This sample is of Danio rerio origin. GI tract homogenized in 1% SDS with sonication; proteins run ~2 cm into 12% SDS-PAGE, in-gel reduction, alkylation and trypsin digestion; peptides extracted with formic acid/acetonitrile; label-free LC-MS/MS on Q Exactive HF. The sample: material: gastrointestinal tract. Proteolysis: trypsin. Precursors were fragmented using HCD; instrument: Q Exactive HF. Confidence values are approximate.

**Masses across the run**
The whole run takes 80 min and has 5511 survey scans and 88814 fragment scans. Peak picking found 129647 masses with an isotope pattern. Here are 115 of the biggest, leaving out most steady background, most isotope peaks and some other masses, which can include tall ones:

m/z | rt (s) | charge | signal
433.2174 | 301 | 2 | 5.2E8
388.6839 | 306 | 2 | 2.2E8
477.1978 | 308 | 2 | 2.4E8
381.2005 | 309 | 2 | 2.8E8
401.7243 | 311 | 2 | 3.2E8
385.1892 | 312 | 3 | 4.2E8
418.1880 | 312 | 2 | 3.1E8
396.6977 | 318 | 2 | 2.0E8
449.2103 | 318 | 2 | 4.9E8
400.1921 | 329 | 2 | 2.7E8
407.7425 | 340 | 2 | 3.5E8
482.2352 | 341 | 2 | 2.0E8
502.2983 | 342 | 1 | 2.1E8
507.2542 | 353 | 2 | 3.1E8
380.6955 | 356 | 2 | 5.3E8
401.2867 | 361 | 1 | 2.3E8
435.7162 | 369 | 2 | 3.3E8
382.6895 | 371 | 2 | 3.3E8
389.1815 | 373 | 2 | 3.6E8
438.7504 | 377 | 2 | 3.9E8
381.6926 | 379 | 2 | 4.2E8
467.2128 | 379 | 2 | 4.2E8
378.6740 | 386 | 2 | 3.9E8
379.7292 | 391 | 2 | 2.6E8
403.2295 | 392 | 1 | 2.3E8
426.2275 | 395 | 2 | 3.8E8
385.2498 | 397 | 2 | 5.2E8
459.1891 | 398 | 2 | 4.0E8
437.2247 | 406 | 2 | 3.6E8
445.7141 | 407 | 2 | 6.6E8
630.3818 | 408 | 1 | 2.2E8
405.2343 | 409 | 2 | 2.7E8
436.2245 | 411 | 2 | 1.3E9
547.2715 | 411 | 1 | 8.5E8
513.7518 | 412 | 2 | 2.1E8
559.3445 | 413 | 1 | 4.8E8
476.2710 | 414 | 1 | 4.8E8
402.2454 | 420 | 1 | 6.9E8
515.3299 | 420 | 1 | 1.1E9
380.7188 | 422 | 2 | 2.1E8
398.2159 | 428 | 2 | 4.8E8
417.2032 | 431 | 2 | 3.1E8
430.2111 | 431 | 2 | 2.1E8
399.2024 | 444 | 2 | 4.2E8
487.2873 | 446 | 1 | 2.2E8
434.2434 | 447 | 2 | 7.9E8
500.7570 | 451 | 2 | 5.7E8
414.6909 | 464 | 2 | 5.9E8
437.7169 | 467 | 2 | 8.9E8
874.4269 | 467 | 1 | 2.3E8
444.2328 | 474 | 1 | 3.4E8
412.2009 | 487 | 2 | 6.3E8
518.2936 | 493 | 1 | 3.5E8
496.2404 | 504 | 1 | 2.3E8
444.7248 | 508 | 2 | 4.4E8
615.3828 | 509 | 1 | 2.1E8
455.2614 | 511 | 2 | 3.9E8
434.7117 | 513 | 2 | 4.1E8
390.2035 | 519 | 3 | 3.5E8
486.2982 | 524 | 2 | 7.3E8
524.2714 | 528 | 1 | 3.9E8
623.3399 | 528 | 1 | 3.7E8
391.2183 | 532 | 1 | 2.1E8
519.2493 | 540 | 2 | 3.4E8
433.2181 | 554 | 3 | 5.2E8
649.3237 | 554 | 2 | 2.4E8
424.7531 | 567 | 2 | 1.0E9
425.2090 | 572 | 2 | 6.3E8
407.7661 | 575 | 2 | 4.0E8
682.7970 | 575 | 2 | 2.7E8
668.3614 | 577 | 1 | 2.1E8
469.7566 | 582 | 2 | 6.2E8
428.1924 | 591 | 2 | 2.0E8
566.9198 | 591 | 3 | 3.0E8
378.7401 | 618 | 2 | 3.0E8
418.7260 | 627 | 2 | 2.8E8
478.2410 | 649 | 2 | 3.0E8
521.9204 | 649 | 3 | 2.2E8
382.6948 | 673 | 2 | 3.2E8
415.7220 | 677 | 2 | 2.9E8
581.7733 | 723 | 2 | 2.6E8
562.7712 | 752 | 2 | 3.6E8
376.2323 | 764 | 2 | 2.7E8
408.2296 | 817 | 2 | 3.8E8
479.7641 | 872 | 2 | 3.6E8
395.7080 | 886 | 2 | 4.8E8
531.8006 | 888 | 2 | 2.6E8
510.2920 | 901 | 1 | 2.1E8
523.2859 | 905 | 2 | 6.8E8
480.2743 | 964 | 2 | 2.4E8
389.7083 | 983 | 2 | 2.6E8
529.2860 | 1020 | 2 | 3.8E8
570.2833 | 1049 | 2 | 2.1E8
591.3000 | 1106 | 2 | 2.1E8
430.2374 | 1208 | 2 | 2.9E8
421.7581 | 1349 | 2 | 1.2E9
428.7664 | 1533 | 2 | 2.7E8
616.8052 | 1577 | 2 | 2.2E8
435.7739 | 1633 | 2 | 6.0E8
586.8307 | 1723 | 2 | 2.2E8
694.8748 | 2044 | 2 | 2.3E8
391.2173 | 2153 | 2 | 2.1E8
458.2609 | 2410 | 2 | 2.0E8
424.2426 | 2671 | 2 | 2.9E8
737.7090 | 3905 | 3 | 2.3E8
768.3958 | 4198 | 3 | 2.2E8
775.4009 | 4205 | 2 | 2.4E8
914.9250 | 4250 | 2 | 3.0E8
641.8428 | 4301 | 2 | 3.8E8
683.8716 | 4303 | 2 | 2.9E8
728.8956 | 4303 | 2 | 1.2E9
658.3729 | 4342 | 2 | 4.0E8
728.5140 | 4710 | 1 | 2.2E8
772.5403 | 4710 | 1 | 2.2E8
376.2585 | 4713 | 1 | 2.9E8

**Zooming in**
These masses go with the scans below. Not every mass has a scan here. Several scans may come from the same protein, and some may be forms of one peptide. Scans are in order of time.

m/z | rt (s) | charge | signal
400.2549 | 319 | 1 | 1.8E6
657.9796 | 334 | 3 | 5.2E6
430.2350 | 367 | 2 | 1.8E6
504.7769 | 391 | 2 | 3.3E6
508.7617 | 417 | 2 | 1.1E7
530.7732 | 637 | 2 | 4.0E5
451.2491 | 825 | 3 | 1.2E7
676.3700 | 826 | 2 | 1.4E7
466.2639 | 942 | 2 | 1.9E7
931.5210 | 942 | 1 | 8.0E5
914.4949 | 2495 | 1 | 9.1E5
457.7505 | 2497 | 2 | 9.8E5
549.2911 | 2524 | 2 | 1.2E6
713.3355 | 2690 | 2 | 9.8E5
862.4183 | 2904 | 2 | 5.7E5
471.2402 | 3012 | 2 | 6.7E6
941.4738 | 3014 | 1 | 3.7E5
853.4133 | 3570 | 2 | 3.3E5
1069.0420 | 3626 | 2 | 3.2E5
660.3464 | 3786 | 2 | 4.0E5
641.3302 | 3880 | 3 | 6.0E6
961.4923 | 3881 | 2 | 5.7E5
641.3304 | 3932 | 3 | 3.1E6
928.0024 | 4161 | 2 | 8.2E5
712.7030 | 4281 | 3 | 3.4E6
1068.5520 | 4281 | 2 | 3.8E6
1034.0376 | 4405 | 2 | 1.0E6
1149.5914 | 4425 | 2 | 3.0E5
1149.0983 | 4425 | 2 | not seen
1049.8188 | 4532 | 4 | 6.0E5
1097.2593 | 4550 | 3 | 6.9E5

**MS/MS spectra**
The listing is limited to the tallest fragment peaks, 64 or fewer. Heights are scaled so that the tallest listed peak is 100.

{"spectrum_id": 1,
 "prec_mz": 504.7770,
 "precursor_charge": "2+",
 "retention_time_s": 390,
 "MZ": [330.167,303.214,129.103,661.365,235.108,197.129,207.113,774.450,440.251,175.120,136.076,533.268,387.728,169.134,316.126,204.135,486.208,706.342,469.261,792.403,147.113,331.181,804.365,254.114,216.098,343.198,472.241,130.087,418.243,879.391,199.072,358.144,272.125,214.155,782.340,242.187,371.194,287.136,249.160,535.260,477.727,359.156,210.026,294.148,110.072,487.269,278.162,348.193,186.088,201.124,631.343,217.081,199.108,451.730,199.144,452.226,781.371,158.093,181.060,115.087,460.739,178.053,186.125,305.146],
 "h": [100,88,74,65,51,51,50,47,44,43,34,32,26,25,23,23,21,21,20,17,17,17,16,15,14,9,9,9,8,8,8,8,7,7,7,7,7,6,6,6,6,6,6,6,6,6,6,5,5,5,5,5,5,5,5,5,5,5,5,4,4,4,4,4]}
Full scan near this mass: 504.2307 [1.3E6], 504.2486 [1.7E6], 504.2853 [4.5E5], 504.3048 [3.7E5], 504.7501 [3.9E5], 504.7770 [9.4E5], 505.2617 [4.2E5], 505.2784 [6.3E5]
Assignment: AYIKDDKR (confident, 99%)
Identified fragments:
y2+: 303.214
y5+: 661.365
b2+: 235.108
a2+: 207.113
y6+: 774.450
y1+: 175.120
imm(Y): 136.076
y4+: 533.268
y6++: 387.728
b6+: 706.342
y7++: 469.261
internal-IKDD: 472.241
y3+: 418.243
internal-IK: 242.187
internal-KDD: 359.156
b3+: 348.193
y1-NH3+: 158.093

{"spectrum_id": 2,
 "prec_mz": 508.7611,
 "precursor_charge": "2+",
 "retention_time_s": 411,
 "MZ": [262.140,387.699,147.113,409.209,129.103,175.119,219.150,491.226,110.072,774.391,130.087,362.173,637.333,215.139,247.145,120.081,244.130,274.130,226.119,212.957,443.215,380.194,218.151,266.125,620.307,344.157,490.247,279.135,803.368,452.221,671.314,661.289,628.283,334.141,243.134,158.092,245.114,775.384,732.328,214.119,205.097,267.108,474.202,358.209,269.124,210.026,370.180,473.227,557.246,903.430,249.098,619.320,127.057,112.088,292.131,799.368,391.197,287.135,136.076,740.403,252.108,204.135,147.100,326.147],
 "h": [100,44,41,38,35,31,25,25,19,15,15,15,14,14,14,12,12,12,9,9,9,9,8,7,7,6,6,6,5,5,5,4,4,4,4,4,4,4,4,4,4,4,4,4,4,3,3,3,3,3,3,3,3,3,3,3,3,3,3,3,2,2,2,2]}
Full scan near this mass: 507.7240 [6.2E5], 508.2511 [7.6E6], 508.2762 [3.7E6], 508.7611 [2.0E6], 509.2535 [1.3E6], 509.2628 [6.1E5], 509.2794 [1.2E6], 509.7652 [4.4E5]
Assignment: LEHQYQAK (confident, 99%)
Identified fragments:
y6++: 387.699
y1+: 147.113
y1-H2O+: 129.103
b4-NH3+: 491.226
imm(H): 110.072
y6+: 774.391
y1-NH3+: 130.087
y5+: 637.333
a2+: 215.139
y7-H2O++: 443.215
b3+: 380.194
y2+: 218.151
y5-NH3+: 620.307
b4-H2O+: 490.247
y7++: 452.221
b5+: 671.314
b2+: 243.134
internal-HQYQ: 557.246
y7+: 903.430
b6+: 799.368
imm(Y): 136.076

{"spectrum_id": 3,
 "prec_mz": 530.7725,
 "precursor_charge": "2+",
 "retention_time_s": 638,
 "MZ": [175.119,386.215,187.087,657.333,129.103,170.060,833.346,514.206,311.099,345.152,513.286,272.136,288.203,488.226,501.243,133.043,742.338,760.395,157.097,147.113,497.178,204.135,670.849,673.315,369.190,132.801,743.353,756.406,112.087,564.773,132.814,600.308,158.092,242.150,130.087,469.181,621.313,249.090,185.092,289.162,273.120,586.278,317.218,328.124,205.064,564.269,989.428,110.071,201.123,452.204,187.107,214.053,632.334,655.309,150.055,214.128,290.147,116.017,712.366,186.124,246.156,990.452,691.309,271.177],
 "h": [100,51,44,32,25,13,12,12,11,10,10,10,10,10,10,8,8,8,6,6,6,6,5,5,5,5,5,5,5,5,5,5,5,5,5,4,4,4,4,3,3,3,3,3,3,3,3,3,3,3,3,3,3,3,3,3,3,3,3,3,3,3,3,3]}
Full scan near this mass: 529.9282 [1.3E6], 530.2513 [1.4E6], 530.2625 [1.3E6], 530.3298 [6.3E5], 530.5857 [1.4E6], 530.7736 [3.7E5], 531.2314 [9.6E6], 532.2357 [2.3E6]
Assignment: NSVQEVTQR (possible, 55%) / IM(ox)SIVDPNR (unlikely, 5%) / anything else (possible, 40%)
Another sequence also explains some of the peaks.
Identified fragments for the leading candidate:
y1+: 175.119
y3-H2O+: 386.215
b6+: 657.333
y6+: 760.395
imm(R-NH3): 112.087
y1-NH3+: 158.092
y5+: 632.334

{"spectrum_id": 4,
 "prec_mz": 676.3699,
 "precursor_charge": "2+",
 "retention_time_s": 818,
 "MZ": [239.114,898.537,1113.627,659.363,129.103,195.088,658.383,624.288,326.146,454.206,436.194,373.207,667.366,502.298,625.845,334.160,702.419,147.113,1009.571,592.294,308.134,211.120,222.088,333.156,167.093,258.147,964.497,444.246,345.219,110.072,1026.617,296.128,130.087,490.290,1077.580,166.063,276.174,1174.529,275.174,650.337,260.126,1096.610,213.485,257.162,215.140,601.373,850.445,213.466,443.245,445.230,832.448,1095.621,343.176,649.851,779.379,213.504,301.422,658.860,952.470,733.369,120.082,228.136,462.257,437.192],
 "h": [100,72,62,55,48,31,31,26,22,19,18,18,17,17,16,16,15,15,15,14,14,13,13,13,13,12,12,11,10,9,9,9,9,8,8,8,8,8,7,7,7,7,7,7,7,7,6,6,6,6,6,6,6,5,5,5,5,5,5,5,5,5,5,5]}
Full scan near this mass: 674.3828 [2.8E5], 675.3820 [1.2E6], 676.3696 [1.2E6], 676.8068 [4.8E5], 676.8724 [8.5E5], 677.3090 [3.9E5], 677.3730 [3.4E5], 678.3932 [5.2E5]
Assignment: THSQPVTVNLQK (confident, 99%)
Identified fragments:
b2+: 239.114
y8+: 898.537
y10+: 1113.627
y1-H2O+: 129.103
b3+: 326.146
b4+: 454.206
b4-H2O+: 436.194
p-H2O++: 667.366
y4+: 502.298
y11++: 625.845
y6+: 702.419
y1+: 147.113
y9-NH3+: 1009.571
b3-H2O+: 308.134
a2+: 211.120
y2-NH3+: 258.147
b9+: 964.497
imm(H): 110.072
y1-NH3+: 130.087
b10+: 1077.580
y2+: 275.174
b6+: 650.337
y10-NH3+: 1096.610
y2-H2O+: 257.162
y5+: 601.373
b8+: 850.445
b8-H2O+: 832.448
y10-H2O+: 1095.621
b7-H2O+: 733.369
internal-NL: 228.136

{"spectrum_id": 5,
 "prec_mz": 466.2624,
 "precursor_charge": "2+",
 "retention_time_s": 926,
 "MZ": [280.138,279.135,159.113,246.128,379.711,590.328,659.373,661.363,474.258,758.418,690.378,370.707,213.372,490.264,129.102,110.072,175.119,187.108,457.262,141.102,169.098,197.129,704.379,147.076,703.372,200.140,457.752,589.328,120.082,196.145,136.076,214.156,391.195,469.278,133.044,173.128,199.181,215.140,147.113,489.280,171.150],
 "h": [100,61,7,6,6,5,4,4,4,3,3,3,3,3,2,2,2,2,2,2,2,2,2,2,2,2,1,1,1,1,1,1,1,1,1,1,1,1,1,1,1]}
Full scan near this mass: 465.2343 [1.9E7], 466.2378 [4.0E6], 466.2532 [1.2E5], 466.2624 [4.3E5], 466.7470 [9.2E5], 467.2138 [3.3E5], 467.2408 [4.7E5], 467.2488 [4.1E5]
Assignment: QLTVVTDR (probable, 90%)
Identified fragments:
y6+: 690.378
y4+: 490.264
y1+: 175.119
p-H2O++: 457.262
p-NH3++: 457.752
y5+: 589.328
a2+: 214.156
y3+: 391.195

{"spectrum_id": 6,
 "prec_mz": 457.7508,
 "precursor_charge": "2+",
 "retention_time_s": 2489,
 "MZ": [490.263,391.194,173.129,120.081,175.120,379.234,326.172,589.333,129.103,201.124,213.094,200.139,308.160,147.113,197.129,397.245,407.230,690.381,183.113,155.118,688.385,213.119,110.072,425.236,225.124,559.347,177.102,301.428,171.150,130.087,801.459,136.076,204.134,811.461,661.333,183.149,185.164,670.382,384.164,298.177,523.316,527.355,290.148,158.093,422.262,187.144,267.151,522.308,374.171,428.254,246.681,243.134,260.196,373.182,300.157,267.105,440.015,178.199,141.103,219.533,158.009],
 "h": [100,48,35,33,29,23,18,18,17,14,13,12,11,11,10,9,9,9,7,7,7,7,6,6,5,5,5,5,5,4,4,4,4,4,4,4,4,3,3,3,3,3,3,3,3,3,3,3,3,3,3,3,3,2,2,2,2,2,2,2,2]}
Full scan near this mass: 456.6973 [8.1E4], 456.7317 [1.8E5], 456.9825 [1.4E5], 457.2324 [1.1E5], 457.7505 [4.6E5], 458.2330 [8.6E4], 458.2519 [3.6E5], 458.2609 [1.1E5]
Against scan 5, this peptide measures about 17.02 Da lighter. Shared peaks include scan 5's y1+, y3+, y4+, y5+ and y6+.
Assignment: (pyro)-QLTVVTDR (confident, 99%)
Identified fragments:
y4+: 490.263
y3+: 391.194
internal-TV-CO: 173.129
y1+: 175.120
b3+: 326.172
y5+: 589.333
internal-TV: 201.124
b3-H2O+: 308.160
a2+: 197.129
a4+: 397.245
b4-H2O+: 407.230
y6+: 690.381
internal-TV-H2O: 183.113
b4+: 425.236
b2+: 225.124
a3+: 298.177
y2+: 290.148
y1-NH3+: 158.093
y3-NH3+: 374.171
y3-H2O+: 373.182

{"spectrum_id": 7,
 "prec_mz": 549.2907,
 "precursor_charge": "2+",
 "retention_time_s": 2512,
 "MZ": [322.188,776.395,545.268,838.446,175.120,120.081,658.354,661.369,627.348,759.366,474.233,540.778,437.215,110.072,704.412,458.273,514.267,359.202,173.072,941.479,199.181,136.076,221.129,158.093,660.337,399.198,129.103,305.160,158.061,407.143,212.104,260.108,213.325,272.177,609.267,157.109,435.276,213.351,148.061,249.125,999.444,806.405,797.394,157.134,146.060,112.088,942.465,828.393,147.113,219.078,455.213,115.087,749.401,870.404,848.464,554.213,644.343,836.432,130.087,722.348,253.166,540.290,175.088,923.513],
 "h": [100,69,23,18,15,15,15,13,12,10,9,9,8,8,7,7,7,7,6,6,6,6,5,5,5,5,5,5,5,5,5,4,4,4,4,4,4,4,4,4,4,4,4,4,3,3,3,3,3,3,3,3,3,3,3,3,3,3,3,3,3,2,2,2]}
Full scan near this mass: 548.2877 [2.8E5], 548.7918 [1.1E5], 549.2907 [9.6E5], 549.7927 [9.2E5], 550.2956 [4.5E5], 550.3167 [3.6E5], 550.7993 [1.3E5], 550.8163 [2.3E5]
Assignment: RLLYDDFR (confident, 99%)
Identified fragments:
y2+: 322.188
b6+: 776.395
y1+: 175.120
imm(F): 120.081
b5+: 661.369
b6-NH3+: 759.366
p-NH3++: 540.778
y3+: 437.215
y7+: 941.479
imm(Y): 136.076
y1-NH3+: 158.093
y2-NH3+: 305.160
y1-H2O+: 157.109
imm(R-NH3): 112.088
y6+: 828.393
b5-NH3+: 644.343
b2-NH3+: 253.166
p-H2O++: 540.290

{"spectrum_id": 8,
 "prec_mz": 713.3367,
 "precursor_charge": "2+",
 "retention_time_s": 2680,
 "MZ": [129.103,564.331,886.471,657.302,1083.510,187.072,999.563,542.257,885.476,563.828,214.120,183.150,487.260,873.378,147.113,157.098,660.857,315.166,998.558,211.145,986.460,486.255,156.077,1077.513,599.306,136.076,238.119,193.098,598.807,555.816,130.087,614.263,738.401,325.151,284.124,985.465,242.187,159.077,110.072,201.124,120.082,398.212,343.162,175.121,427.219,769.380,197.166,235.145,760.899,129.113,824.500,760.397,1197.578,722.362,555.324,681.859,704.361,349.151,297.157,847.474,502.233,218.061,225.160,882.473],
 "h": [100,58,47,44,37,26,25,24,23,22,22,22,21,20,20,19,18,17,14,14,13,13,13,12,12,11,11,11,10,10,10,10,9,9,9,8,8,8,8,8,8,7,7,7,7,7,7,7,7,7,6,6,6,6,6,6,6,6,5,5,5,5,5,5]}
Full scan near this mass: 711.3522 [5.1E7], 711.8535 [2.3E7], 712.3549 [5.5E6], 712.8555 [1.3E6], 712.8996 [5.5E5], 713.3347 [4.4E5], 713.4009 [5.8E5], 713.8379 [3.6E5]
Assignment: GVGEPLSEPGEFAH (confident, 99%)
Identified fragments:
a2+: 129.103
y6+: 657.302
y10+: 1083.510
y10++: 542.257
b3+: 214.120
y8+: 873.378
b2+: 157.098
a4+: 315.166
y9+: 986.460
y1+: 156.077
b4-H2O+: 325.151
internal-GEP: 284.124
imm(H): 110.072
imm(F): 120.082
b4+: 343.162
internal-EPLS: 427.219
b8+: 769.380
internal-PGEFA: 502.233

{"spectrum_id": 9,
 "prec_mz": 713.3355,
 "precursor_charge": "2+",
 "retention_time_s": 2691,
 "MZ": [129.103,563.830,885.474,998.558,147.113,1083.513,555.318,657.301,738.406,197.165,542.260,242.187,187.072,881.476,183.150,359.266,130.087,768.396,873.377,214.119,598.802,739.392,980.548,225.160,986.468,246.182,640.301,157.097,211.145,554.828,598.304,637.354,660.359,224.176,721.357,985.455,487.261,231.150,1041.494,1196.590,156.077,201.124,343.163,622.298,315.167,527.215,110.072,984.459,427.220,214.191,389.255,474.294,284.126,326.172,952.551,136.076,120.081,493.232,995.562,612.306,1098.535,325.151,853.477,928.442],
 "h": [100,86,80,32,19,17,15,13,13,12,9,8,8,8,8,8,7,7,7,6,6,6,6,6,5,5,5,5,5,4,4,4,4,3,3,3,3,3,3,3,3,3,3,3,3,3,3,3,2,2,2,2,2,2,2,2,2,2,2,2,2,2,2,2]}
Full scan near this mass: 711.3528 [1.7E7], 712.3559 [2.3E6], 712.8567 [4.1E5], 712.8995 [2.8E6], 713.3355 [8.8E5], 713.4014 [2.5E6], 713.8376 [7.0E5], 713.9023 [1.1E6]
The same precursor as scan 8 and at about the same time. Recurring here: scan 8's b3+, b4+, y1+, y6+, y8+, y9+, y10+ and y10++.
Assignment: GVGEPLSEPGEFAH (probable, 85%) / anything else (unlikely, 15%)
Identified fragments:
a2+: 129.103
y10+: 1083.513
y6+: 657.301
y10++: 542.260
y8+: 873.377
b3+: 214.119
y9+: 986.468
b2+: 157.097
y1+: 156.077
b4+: 343.163
a4+: 315.167
imm(H): 110.072
internal-EPLS: 427.220
internal-GEP: 284.126
imm(F): 120.081
b4-H2O+: 325.151

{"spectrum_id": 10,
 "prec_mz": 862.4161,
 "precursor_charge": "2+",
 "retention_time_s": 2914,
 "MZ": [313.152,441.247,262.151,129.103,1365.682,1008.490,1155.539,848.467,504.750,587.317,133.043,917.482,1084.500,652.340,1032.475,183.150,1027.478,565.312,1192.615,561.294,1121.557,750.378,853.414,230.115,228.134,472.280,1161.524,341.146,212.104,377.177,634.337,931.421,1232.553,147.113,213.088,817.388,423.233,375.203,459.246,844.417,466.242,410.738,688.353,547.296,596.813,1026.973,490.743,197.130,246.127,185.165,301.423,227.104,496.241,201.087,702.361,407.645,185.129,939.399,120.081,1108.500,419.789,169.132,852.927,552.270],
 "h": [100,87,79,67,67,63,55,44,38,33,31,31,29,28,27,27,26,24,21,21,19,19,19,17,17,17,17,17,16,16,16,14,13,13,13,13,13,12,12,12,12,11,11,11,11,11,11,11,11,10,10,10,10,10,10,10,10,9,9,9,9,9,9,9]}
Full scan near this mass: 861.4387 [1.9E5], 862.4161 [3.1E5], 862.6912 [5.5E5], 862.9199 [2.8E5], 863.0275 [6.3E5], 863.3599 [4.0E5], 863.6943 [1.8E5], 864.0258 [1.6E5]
Assignment: QTEPIAGNYYPIN(deam)SR (confident, 99%)
Identified fragments:
y2+: 262.151
y12+: 1365.682
y10+: 1155.539
y5+: 587.317
y9+: 1084.500
y8+: 1027.478
y6+: 750.378
p-H2O++: 853.414
b2+: 230.115
b3-H2O+: 341.146
b2-H2O+: 212.104
y3+: 377.177
b2-NH3+: 213.088
b5-NH3+: 552.270

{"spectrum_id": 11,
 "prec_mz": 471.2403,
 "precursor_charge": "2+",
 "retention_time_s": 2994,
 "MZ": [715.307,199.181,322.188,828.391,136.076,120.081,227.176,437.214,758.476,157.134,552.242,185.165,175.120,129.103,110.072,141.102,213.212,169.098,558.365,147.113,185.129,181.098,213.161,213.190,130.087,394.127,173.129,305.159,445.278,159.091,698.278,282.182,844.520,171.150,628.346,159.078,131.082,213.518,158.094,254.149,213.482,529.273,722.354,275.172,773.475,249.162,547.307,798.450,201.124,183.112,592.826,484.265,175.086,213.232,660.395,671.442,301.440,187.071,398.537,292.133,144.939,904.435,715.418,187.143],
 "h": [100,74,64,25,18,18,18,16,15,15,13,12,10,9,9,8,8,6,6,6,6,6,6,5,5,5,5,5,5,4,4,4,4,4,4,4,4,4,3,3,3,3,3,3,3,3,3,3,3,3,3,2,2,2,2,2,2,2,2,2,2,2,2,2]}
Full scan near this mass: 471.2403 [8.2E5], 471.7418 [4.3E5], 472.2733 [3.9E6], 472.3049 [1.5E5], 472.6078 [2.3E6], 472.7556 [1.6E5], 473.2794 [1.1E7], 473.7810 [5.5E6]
Compared with scan 7, the neutral mass is about 156.10 Da lighter. Shared peaks include that scan's y1+, y2+, y3+ and y6+.
Assignment: LLYDDFR (confident, 99%)
Identified fragments:
y5+: 715.307
a2+: 199.181
y2+: 322.188
y6+: 828.391
imm(Y): 136.076
imm(F): 120.081
b2+: 227.176
y3+: 437.214
y4+: 552.242
y1+: 175.120
internal-YDD: 394.127
y2-NH3+: 305.159
y5-NH3+: 698.278
y1-NH3+: 158.094

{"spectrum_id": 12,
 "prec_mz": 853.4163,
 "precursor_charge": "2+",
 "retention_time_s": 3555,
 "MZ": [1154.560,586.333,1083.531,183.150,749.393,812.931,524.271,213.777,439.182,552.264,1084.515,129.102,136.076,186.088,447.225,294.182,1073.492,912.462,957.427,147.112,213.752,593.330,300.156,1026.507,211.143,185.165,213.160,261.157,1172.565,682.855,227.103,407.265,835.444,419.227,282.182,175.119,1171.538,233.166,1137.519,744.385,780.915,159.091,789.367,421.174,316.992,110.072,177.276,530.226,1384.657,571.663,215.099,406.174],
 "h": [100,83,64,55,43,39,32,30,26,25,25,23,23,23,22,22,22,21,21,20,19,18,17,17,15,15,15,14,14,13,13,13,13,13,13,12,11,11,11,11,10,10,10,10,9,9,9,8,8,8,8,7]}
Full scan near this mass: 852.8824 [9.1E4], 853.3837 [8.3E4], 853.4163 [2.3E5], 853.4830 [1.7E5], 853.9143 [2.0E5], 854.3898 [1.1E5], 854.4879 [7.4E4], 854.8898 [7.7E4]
Assignment: (pyro)-QTEPIAGNYYPINSR (confident, 99%)
Identified fragments:
y10+: 1154.560
y5+: 586.333
y9+: 1083.531
internal-PI-CO: 183.150
y6+: 749.393
a5+: 524.271
b4+: 439.182
b5+: 552.264
imm(Y): 136.076
y7+: 912.462
b9+: 957.427
y8+: 1026.507
internal-PI: 211.143
y12++: 682.855
internal-EP: 227.103
internal-PIA: 282.182
y1+: 175.119
y10-NH3+: 1137.519
b4-H2O+: 421.174
internal-AGNY: 406.174

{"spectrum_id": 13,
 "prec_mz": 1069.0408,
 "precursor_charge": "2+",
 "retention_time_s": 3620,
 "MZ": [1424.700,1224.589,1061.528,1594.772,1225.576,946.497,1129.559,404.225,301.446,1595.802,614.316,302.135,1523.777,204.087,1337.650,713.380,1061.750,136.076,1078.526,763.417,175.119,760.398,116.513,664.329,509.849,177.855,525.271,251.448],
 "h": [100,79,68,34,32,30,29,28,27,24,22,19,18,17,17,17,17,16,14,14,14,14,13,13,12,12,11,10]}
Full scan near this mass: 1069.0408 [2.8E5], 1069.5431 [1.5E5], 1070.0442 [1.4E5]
Assignment: TAEIQAVSLYN(deam)SVQEVTQR (confident, 99%)
Identified fragments:
y12+: 1424.700
y10+: 1224.589
y9+: 1061.528
y8+: 946.497
y3+: 404.225
b6+: 614.316
b3+: 302.135
y13+: 1523.777
b7+: 713.380
imm(Y): 136.076
y1+: 175.119
y6+: 760.398
b5-H2O+: 525.271

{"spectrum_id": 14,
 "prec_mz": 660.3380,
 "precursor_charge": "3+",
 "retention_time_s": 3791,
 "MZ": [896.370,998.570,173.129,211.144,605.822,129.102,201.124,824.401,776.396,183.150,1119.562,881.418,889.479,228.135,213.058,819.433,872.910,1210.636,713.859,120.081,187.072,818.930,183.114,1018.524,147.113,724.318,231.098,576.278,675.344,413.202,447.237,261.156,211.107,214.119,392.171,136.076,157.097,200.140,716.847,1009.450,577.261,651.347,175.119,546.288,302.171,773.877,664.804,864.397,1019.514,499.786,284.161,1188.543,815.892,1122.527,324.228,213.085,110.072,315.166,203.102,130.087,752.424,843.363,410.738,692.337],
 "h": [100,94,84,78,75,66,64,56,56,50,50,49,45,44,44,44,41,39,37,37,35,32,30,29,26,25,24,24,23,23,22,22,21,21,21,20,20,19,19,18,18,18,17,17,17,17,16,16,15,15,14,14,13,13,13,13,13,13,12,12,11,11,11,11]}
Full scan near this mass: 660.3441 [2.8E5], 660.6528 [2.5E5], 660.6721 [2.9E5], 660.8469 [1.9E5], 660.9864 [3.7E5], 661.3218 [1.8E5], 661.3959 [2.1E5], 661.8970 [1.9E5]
Assignment: GVGEPLSEPGEFAH(cam)GLVAR (unlikely, 25%) / GVGEPLSEPGE(cam)FAHGLVAR (unlikely, 10%) / anything else (likely, 65%)
Positional isomers that this scan does not fully resolve.
Identified fragments for the leading candidate:
y11++: 605.822
a2+: 129.102
y15++ isotope: 819.433
y11+: 1210.636
y13++: 713.859
imm(F): 120.081
y15++: 818.930
b3+: 214.119
b2+: 157.097
y1+: 175.119
imm(H): 110.072

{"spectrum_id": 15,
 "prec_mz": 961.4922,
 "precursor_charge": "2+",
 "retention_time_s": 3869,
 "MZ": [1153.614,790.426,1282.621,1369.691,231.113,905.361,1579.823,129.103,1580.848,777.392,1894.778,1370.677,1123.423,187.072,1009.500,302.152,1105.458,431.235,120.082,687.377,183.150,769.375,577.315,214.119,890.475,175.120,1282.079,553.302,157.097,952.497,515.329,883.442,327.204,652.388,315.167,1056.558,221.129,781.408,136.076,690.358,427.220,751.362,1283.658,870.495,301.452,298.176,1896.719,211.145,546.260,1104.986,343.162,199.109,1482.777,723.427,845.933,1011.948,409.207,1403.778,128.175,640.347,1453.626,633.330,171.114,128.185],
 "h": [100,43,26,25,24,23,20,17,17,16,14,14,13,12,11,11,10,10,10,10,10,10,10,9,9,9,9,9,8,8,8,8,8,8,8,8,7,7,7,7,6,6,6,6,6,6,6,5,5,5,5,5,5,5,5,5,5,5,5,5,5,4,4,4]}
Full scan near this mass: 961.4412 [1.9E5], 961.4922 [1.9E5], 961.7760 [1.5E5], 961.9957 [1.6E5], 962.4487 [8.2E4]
Against scan 8, this peptide measures about 496.31 Da heavier. Shared peaks include scan 8's b2+, b3+, b4+ and b8+. Moved by the same mass: that scan's y1+ to 652.388 (y6+ here), y6+ to 1153.614 (y11+ here), y8+ to 1369.691 (y13+ here), y9+ to 1482.777 (y14+ here), y10+ to 1579.823 (y15+ here).
Assignment: GVGEPLSEPGEFAHGLVAR (confident, 99%)
Identified fragments:
y11+: 1153.614
y15++: 790.426
y13+: 1369.691
y15+: 1579.823
a2+: 129.103
internal-GE: 187.072
imm(F): 120.082
internal-PL-CO: 183.150
b8+: 769.375
y11++: 577.315
b3+: 214.119
y1+: 175.120
b6+: 553.302
b2+: 157.097
p-H2O++: 952.497
y5+: 515.329
y17++: 883.442
y6+: 652.388
a4+: 315.167
y10+: 1056.558
y15-H2O++: 781.408
internal-EPLS: 427.220
b8-H2O+: 751.362
y8+: 870.495
internal-PLS: 298.176
internal-PL: 211.145
b4+: 343.162
y14+: 1482.777
y7+: 723.427
y16-H2O++: 845.933
internal-GL: 171.114

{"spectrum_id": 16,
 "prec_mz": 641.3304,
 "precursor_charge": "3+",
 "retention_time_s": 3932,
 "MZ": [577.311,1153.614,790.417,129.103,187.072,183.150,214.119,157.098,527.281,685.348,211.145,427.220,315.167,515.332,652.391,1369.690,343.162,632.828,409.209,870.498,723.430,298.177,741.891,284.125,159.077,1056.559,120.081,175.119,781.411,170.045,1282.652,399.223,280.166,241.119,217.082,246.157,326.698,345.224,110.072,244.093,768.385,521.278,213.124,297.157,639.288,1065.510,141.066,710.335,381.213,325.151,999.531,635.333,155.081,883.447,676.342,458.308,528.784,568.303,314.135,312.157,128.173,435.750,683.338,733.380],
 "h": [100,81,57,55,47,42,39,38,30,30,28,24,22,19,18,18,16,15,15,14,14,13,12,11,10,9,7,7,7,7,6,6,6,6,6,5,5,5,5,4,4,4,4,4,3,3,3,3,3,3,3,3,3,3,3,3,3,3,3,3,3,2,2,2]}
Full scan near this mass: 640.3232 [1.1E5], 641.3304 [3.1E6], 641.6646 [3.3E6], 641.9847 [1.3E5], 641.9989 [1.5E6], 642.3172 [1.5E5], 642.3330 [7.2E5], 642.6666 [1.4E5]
Same neutral mass as scan 15, at another charge. The peaks in common include that scan's y7+, y8+, y10+, y11+, y11++, y13+, y15++ and y17++.
Assignment: GVGEPLSEPGEFAHGLVAR (confident, 99%)
Identified fragments:
y11++: 577.311
y11+: 1153.614
y15++: 790.417
a2+: 129.103
internal-GE: 187.072
internal-PL-CO: 183.150
b3+: 214.119
b2+: 157.098
y13++: 685.348
internal-PL: 211.145
internal-EPLS: 427.220
a4+: 315.167
y5+: 515.332
y6+: 652.391
y13+: 1369.690
b4+: 343.162
y12-H2O++: 632.828
y8+: 870.498
y7+: 723.430
internal-PLS: 298.177
y14++: 741.891
internal-GEP: 284.125
internal-GE-CO: 159.077
y10+: 1056.559
imm(F): 120.081
y1+: 175.119
y15-H2O++: 781.411
y12+: 1282.652
internal-PLS-H2O: 280.166
internal-SE: 217.082
y2+: 246.157
y6++: 326.698
y3+: 345.224
imm(H): 110.072
internal-PGEFAH: 639.288
b4-H2O+: 325.151
y9+: 999.531
p-H2O+++: 635.333
internal-PG: 155.081
y17++: 883.447
y13-H2O++: 676.342
y4+: 458.308
y10++: 528.784
y11-H2O++: 568.303
internal-SEP: 314.135
y8++: 435.750
y14-NH3++: 733.380

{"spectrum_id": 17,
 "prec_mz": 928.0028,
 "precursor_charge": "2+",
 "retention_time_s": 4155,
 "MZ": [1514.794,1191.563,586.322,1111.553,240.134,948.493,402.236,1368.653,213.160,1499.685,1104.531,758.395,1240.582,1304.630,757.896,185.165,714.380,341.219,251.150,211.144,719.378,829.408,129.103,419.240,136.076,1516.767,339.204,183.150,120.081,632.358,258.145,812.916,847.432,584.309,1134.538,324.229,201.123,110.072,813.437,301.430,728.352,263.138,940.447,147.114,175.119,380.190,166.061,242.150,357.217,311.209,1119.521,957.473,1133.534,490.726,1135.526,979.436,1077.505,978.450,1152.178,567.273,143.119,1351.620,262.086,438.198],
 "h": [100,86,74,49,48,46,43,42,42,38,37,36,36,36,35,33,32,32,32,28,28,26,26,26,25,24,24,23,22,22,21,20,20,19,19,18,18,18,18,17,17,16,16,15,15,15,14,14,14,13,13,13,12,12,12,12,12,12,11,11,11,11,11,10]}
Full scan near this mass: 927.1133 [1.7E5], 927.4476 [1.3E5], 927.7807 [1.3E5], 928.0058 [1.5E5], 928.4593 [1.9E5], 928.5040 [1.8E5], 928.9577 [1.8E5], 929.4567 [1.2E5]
Assignment: VLQPLLSFQDGAPSPGTK (confident, 99%)
Identified fragments:
y15+: 1514.794
y12+: 1191.563
y6+: 586.322
y4+: 402.236
b2+: 213.160
y11+: 1104.531
y15++ isotope: 758.395
y13+: 1304.630
y15++: 757.896
a2+: 185.165
y8+: 714.380
b3+: 341.219
internal-PL: 211.144
y9+: 829.408
y1-H2O+: 129.103
internal-LQP: 339.204
internal-PL-CO: 183.150
imm(F): 120.081
y16-H2O++: 812.916
internal-PLL: 324.229
internal-LS: 201.123
y10-NH3+: 940.447
y1+: 147.114
internal-LQ: 242.150
y10+: 957.473

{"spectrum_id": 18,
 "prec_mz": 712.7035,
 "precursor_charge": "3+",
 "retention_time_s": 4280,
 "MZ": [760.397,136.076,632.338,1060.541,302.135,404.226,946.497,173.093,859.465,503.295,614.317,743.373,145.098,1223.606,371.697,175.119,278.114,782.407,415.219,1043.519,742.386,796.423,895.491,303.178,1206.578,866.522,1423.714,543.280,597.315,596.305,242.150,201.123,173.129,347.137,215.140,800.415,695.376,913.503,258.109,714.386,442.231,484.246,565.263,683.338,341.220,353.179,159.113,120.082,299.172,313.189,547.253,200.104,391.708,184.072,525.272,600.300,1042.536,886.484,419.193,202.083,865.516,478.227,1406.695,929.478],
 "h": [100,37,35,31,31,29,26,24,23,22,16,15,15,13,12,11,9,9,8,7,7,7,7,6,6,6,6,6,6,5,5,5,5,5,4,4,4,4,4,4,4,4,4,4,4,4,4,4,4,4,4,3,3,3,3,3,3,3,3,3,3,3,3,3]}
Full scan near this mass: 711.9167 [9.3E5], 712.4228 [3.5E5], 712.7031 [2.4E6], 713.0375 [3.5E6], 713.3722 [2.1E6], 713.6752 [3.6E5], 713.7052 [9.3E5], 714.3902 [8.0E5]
Relative to scan 13, the neutral mass is about 0.98 Da lighter. Shared peaks include that scan's b3+, b6+, y1+, y3+, y6+ and y8+. Shifted by that mass: scan 13's y9+ to 1060.541, y10+ to 1223.606, y12+ to 1423.714.
Assignment: TAEIQAVSLYNSVQEVTQR (confident, 99%)
Identified fragments:
y6+: 760.397
imm(Y): 136.076
y5+: 632.338
y9+: 1060.541
b3+: 302.135
y3+: 404.226
y8+: 946.497
b2+: 173.093
y7+: 859.465
y4+: 503.295
b6+: 614.317
y6-NH3+: 743.373
a2+: 145.098
y10+: 1223.606
y6-H2O++: 371.697
y1+: 175.119
internal-YN: 278.114
b8-H2O+: 782.407
b4+: 415.219
y9-NH3+: 1043.519
y6-H2O+: 742.386
b9-H2O+: 895.491
y2+: 303.178
y10-NH3+: 1206.578
y12+: 1423.714
b5+: 543.280
b6-H2O+: 596.305
internal-IQ: 242.150
internal-SL: 201.123
internal-SL-CO: 173.129
b8+: 800.415
b7-H2O+: 695.376
b9+: 913.503
internal-QE: 258.109
internal-AEIQ: 442.231
internal-QAV: 299.172
internal-IQA: 313.189
internal-QA: 200.104
internal-NS-H2O: 184.072
b5-H2O+: 525.272
y9-H2O+: 1042.536
internal-NS: 202.083
internal-SLYN: 478.227
y12-NH3+: 1406.695
y8-NH3+: 929.478

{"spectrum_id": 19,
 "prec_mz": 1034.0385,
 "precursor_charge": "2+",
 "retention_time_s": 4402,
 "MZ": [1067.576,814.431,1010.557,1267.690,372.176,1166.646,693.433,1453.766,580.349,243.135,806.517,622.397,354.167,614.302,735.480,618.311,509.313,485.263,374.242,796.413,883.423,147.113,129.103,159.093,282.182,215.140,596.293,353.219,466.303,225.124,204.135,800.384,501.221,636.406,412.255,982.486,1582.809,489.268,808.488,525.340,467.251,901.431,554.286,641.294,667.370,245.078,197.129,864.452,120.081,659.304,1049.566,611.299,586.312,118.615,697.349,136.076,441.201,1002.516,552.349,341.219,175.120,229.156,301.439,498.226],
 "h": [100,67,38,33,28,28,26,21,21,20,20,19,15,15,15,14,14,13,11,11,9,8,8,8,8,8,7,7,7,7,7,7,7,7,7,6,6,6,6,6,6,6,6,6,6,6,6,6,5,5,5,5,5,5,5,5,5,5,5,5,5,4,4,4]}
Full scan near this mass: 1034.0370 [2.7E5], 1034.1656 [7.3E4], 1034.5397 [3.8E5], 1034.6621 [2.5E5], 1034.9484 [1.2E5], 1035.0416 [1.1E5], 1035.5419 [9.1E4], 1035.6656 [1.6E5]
Assignment: ELELEWTVGPVPVEDGLGK (confident, 99%)
Identified fragments:
y11+: 1067.576
y8+: 814.431
y10+: 1010.557
y13+: 1267.690
b3+: 372.176
y12+: 1166.646
y14+: 1453.766
b2+: 243.135
b3-H2O+: 354.167
b5+: 614.302
y6+: 618.311
b4+: 485.263
y4+: 374.242
y8-H2O+: 796.413
b7-H2O+: 883.423
y1+: 147.113
y1-H2O+: 129.103
imm(W): 159.093
a2+: 215.140
b5-H2O+: 596.293
internal-VGPV: 353.219
b2-H2O+: 225.124
y2+: 204.135
b6+: 800.384
b8-H2O+: 982.486
y15+: 1582.809
y5+: 489.268
b4-H2O+: 467.251
b7+: 901.431
internal-ED: 245.078
internal-PV: 197.129
y11-H2O+: 1049.566
a5+: 586.312
internal-PVED: 441.201

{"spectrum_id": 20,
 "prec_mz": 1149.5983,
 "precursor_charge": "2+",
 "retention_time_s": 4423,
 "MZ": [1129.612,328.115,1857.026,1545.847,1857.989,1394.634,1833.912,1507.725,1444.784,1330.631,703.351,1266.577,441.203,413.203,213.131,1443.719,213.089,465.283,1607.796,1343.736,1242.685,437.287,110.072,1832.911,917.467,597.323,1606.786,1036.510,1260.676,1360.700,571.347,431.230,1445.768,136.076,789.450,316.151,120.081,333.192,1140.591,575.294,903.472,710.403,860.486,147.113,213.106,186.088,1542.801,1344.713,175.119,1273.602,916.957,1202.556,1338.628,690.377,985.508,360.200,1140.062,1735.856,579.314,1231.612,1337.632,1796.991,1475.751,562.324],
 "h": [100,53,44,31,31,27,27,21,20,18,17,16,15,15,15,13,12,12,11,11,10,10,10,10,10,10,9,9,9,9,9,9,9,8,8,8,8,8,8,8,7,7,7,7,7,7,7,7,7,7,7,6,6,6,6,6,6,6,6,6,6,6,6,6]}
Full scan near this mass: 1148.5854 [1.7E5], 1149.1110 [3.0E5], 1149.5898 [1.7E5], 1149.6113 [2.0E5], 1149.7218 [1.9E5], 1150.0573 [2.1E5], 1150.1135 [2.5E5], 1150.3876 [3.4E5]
Assignment: LFSTLQVLGASEM(ox)SLGANQWK picked at isotope +2 (probable, 90%)
Identified fragments:
y13+: 1394.634
y14+: 1507.725
y13-CH4SO+: 1330.631
y6+: 703.351
y11+: 1266.577
y14-CH4SO+: 1443.719
y15+ isotope: 1607.796
y15+: 1606.786
b4-H2O+: 431.230
b7+: 789.450
imm(F): 120.081
y2+: 333.192
y4+: 575.294
y8+: 903.472
y1+: 147.113
y15-CH4SO+: 1542.801
y12+ isotope: 1338.628
b6+: 690.377
p-NH3++: 1140.062
y12+: 1337.632
b5+: 562.324

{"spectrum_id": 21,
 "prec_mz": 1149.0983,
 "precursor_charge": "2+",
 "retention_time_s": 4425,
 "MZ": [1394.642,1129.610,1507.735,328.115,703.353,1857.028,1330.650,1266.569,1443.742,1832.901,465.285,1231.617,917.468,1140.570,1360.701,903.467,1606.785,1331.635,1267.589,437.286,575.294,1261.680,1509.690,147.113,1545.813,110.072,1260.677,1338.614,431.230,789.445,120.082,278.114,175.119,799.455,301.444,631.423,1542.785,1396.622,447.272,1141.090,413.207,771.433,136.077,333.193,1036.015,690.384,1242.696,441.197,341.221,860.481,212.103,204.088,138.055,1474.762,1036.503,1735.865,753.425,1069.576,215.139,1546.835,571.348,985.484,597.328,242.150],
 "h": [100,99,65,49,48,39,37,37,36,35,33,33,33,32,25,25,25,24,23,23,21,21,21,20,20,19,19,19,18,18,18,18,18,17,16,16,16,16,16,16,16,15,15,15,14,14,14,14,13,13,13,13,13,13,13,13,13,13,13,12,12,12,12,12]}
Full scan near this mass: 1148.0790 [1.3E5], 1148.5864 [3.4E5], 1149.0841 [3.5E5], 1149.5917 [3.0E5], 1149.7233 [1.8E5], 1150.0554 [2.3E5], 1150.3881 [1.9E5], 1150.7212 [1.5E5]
Assignment: LFSTLQVLGASEM(ox)SLGANQWK picked at isotope +1 (probable, 90%)
Identified fragments:
y13+: 1394.642
y14+: 1507.735
y6+: 703.353
y11+: 1266.569
y8+: 903.467
y15+: 1606.785
y4+: 575.294
y1+: 147.113
b4-H2O+: 431.230
b7+: 789.445
imm(F): 120.082
y15-CH4SO+: 1542.785
b7-H2O+: 771.433
y2+: 333.193
b6+: 690.384
internal-LQV: 341.221
internal-LGA: 242.150

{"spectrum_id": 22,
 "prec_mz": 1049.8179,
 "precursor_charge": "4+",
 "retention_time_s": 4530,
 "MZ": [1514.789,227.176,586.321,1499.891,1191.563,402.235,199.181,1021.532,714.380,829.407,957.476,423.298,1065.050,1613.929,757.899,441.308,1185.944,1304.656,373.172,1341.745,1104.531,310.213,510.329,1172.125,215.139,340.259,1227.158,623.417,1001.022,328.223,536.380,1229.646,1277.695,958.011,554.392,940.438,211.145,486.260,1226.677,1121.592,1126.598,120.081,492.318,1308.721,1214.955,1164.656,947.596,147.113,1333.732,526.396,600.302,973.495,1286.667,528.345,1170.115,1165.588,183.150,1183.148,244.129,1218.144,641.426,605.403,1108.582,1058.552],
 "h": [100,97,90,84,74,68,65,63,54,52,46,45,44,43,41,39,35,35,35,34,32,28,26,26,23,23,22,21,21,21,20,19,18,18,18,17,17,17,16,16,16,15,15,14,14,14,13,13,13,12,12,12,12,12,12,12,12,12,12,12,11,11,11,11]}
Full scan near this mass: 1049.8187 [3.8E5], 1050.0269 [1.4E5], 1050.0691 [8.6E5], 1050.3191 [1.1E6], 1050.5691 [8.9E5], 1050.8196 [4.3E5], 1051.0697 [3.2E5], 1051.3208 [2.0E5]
Compared with scan 17, the neutral mass is about 2341.25 Da heavier. Recurring here: scan 17's y8+, y9+, y10+, y11+, y12+, y13+, y15+ and y15++.
Assignment: LLLTLSPPEAAADLHRPLAQSM(ox)VLQPLLSFQDGAPSPGTK (probable, 90%)
Identified fragments:
y15+: 1514.789
b2+: 227.176
y6+: 586.321
y12+: 1191.563
y4+: 402.235
a2+: 199.181
y8+: 714.380
y9+: 829.407
y10+: 957.476
b4-H2O+: 423.298
y15++: 757.899
b4+: 441.308
y34+++: 1185.944
y13+: 1304.656
b25++: 1341.745
y11+: 1104.531
internal-LLT-H2O: 310.213
internal-LT: 215.139
b3+: 340.259
b6-H2O+: 623.417
internal-LLT: 328.223
b5-H2O+: 536.380
b24++: 1277.695
b5+: 554.392
y10-NH3+: 940.438
internal-PL: 211.145
imm(F): 120.081
y35+++: 1214.955
y1+: 147.113
a5+: 526.396
internal-PL-CO: 183.150
b6+: 641.426
Probable co-eluting peptide: TAAEINPNDLLLQALYLVK/2 at m/z 1050.10, with b3+ 244.129, b4+ 373.172, b5+ 486.260, b6+ 600.302, y8+ 947.596, y13+ 1499.891, y14+ 1613.929

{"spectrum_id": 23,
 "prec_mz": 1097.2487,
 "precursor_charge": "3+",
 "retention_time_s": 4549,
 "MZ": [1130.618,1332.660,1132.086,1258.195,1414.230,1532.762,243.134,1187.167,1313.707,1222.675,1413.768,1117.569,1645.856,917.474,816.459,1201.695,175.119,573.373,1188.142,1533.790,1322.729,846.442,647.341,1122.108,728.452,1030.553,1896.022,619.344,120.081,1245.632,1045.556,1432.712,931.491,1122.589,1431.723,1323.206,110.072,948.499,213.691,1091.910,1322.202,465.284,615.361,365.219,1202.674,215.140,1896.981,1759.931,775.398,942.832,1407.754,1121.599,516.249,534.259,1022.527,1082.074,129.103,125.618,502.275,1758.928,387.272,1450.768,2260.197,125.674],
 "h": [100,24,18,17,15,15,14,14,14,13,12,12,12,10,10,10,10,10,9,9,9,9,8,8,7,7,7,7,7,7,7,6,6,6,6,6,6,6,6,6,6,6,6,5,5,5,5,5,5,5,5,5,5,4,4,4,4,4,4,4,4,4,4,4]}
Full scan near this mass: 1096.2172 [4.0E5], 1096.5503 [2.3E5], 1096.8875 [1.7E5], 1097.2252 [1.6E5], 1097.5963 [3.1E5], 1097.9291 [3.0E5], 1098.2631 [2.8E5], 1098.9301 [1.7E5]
Assignment: LEFSGLQAALPPAVHLLTVSQWDQDSVLVR (probable, 90%)
Identified fragments:
y20++: 1130.618
y11+: 1332.660
y23++: 1258.195
y13+: 1532.762
b2+: 243.134
y21++: 1187.167
y24-NH3++: 1313.707
y22++: 1222.675
y9+: 1117.569
y14+: 1645.856
b9+: 917.474
y7+: 816.459
y1+: 175.119
y5+: 573.373
b8+: 846.442
b6+: 647.341
y20-NH3++: 1122.108
b10+: 1030.553
y16+: 1896.022
a6+: 619.344
imm(F): 120.081
y10+: 1245.632
y8+: 931.491
y12+: 1431.723
imm(H): 110.072
y16++: 948.499
y24++: 1322.202
internal-HLLT: 465.284
internal-PPAVHL: 615.361
internal-PPAV: 365.219
a2+: 215.140
y15+ isotope: 1759.931
b7+: 775.398
y20-H2O++: 1121.599
b5-H2O+: 516.249
b5+: 534.259
y19++: 1082.074
internal-PPAVH: 502.275
y15+: 1758.928
y3+: 387.272
y27++: 1450.768
y20+: 2260.197

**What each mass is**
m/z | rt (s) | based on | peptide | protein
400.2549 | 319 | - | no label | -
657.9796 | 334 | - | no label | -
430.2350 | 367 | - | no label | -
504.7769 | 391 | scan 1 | AYIKDDKR | man2b1
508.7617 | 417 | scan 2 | LEHQYQAK | man2b1
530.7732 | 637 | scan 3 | NSVQEVTQR (uncertain) | man2b1, if the peptide is right
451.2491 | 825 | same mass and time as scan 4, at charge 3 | THSQPVTVNLQK | man2b1
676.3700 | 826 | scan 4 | THSQPVTVNLQK | man2b1
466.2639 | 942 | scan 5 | QLTVVTDR | man2b1
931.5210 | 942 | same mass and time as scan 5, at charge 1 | QLTVVTDR | man2b1
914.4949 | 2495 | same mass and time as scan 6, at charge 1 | (pyro)-QLTVVTDR | man2b1
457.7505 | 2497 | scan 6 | (pyro)-QLTVVTDR | man2b1
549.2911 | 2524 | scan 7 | RLLYDDFR | man2b1
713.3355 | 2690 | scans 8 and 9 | GVGEPLSEPGEFAH | man2b1
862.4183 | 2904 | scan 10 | QTEPIAGNYYPIN(deam)SR | man2b1
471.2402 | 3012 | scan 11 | LLYDDFR | man2b1
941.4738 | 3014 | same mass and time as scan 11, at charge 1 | LLYDDFR | man2b1
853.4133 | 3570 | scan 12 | (pyro)-QTEPIAGNYYPINSR | man2b1
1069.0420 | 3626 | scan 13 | TAEIQAVSLYN(deam)SVQEVTQR | man2b1
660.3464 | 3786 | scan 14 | GVGEPLSEPGEFAH(cam)GLVAR (only a guess) | man2b1, if the peptide is right
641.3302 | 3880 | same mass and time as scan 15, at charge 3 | GVGEPLSEPGEFAHGLVAR | man2b1
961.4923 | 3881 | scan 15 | GVGEPLSEPGEFAHGLVAR | man2b1
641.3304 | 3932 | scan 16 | GVGEPLSEPGEFAHGLVAR | man2b1
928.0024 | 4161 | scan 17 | VLQPLLSFQDGAPSPGTK | man2b1
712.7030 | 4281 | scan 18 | TAEIQAVSLYNSVQEVTQR | man2b1
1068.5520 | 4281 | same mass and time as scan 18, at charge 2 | TAEIQAVSLYNSVQEVTQR | man2b1
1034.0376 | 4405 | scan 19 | ELELEWTVGPVPVEDGLGK | man2b1
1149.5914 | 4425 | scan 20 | LFSTLQVLGASEM(ox)SLGANQWK picked at isotope +2 | man2b1
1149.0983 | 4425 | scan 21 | LFSTLQVLGASEM(ox)SLGANQWK picked at isotope +1 | man2b1
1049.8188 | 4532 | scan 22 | LLLTLSPPEAAADLHRPLAQSM(ox)VLQPLLSFQDGAPSPGTK | man2b1
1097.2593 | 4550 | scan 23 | LEFSGLQAALPPAVHLLTVSQWDQDSVLVR | man2b1

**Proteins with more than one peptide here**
- Scans 1, 2, 4, 5, 6, 7, 8, 9, 10, 11, 12, 13, 15, 16, 17, 18, 19, 20, 21, 22 and 23: 15 peptides of Alpha-mannosidase (man2b1, A0A8M2BH83). These scans cover residues 656-674, 691-709, 749-779, 798-824, 827-904 and 908-940 of its 984 residues. Scans 3 and 14 may belong here too.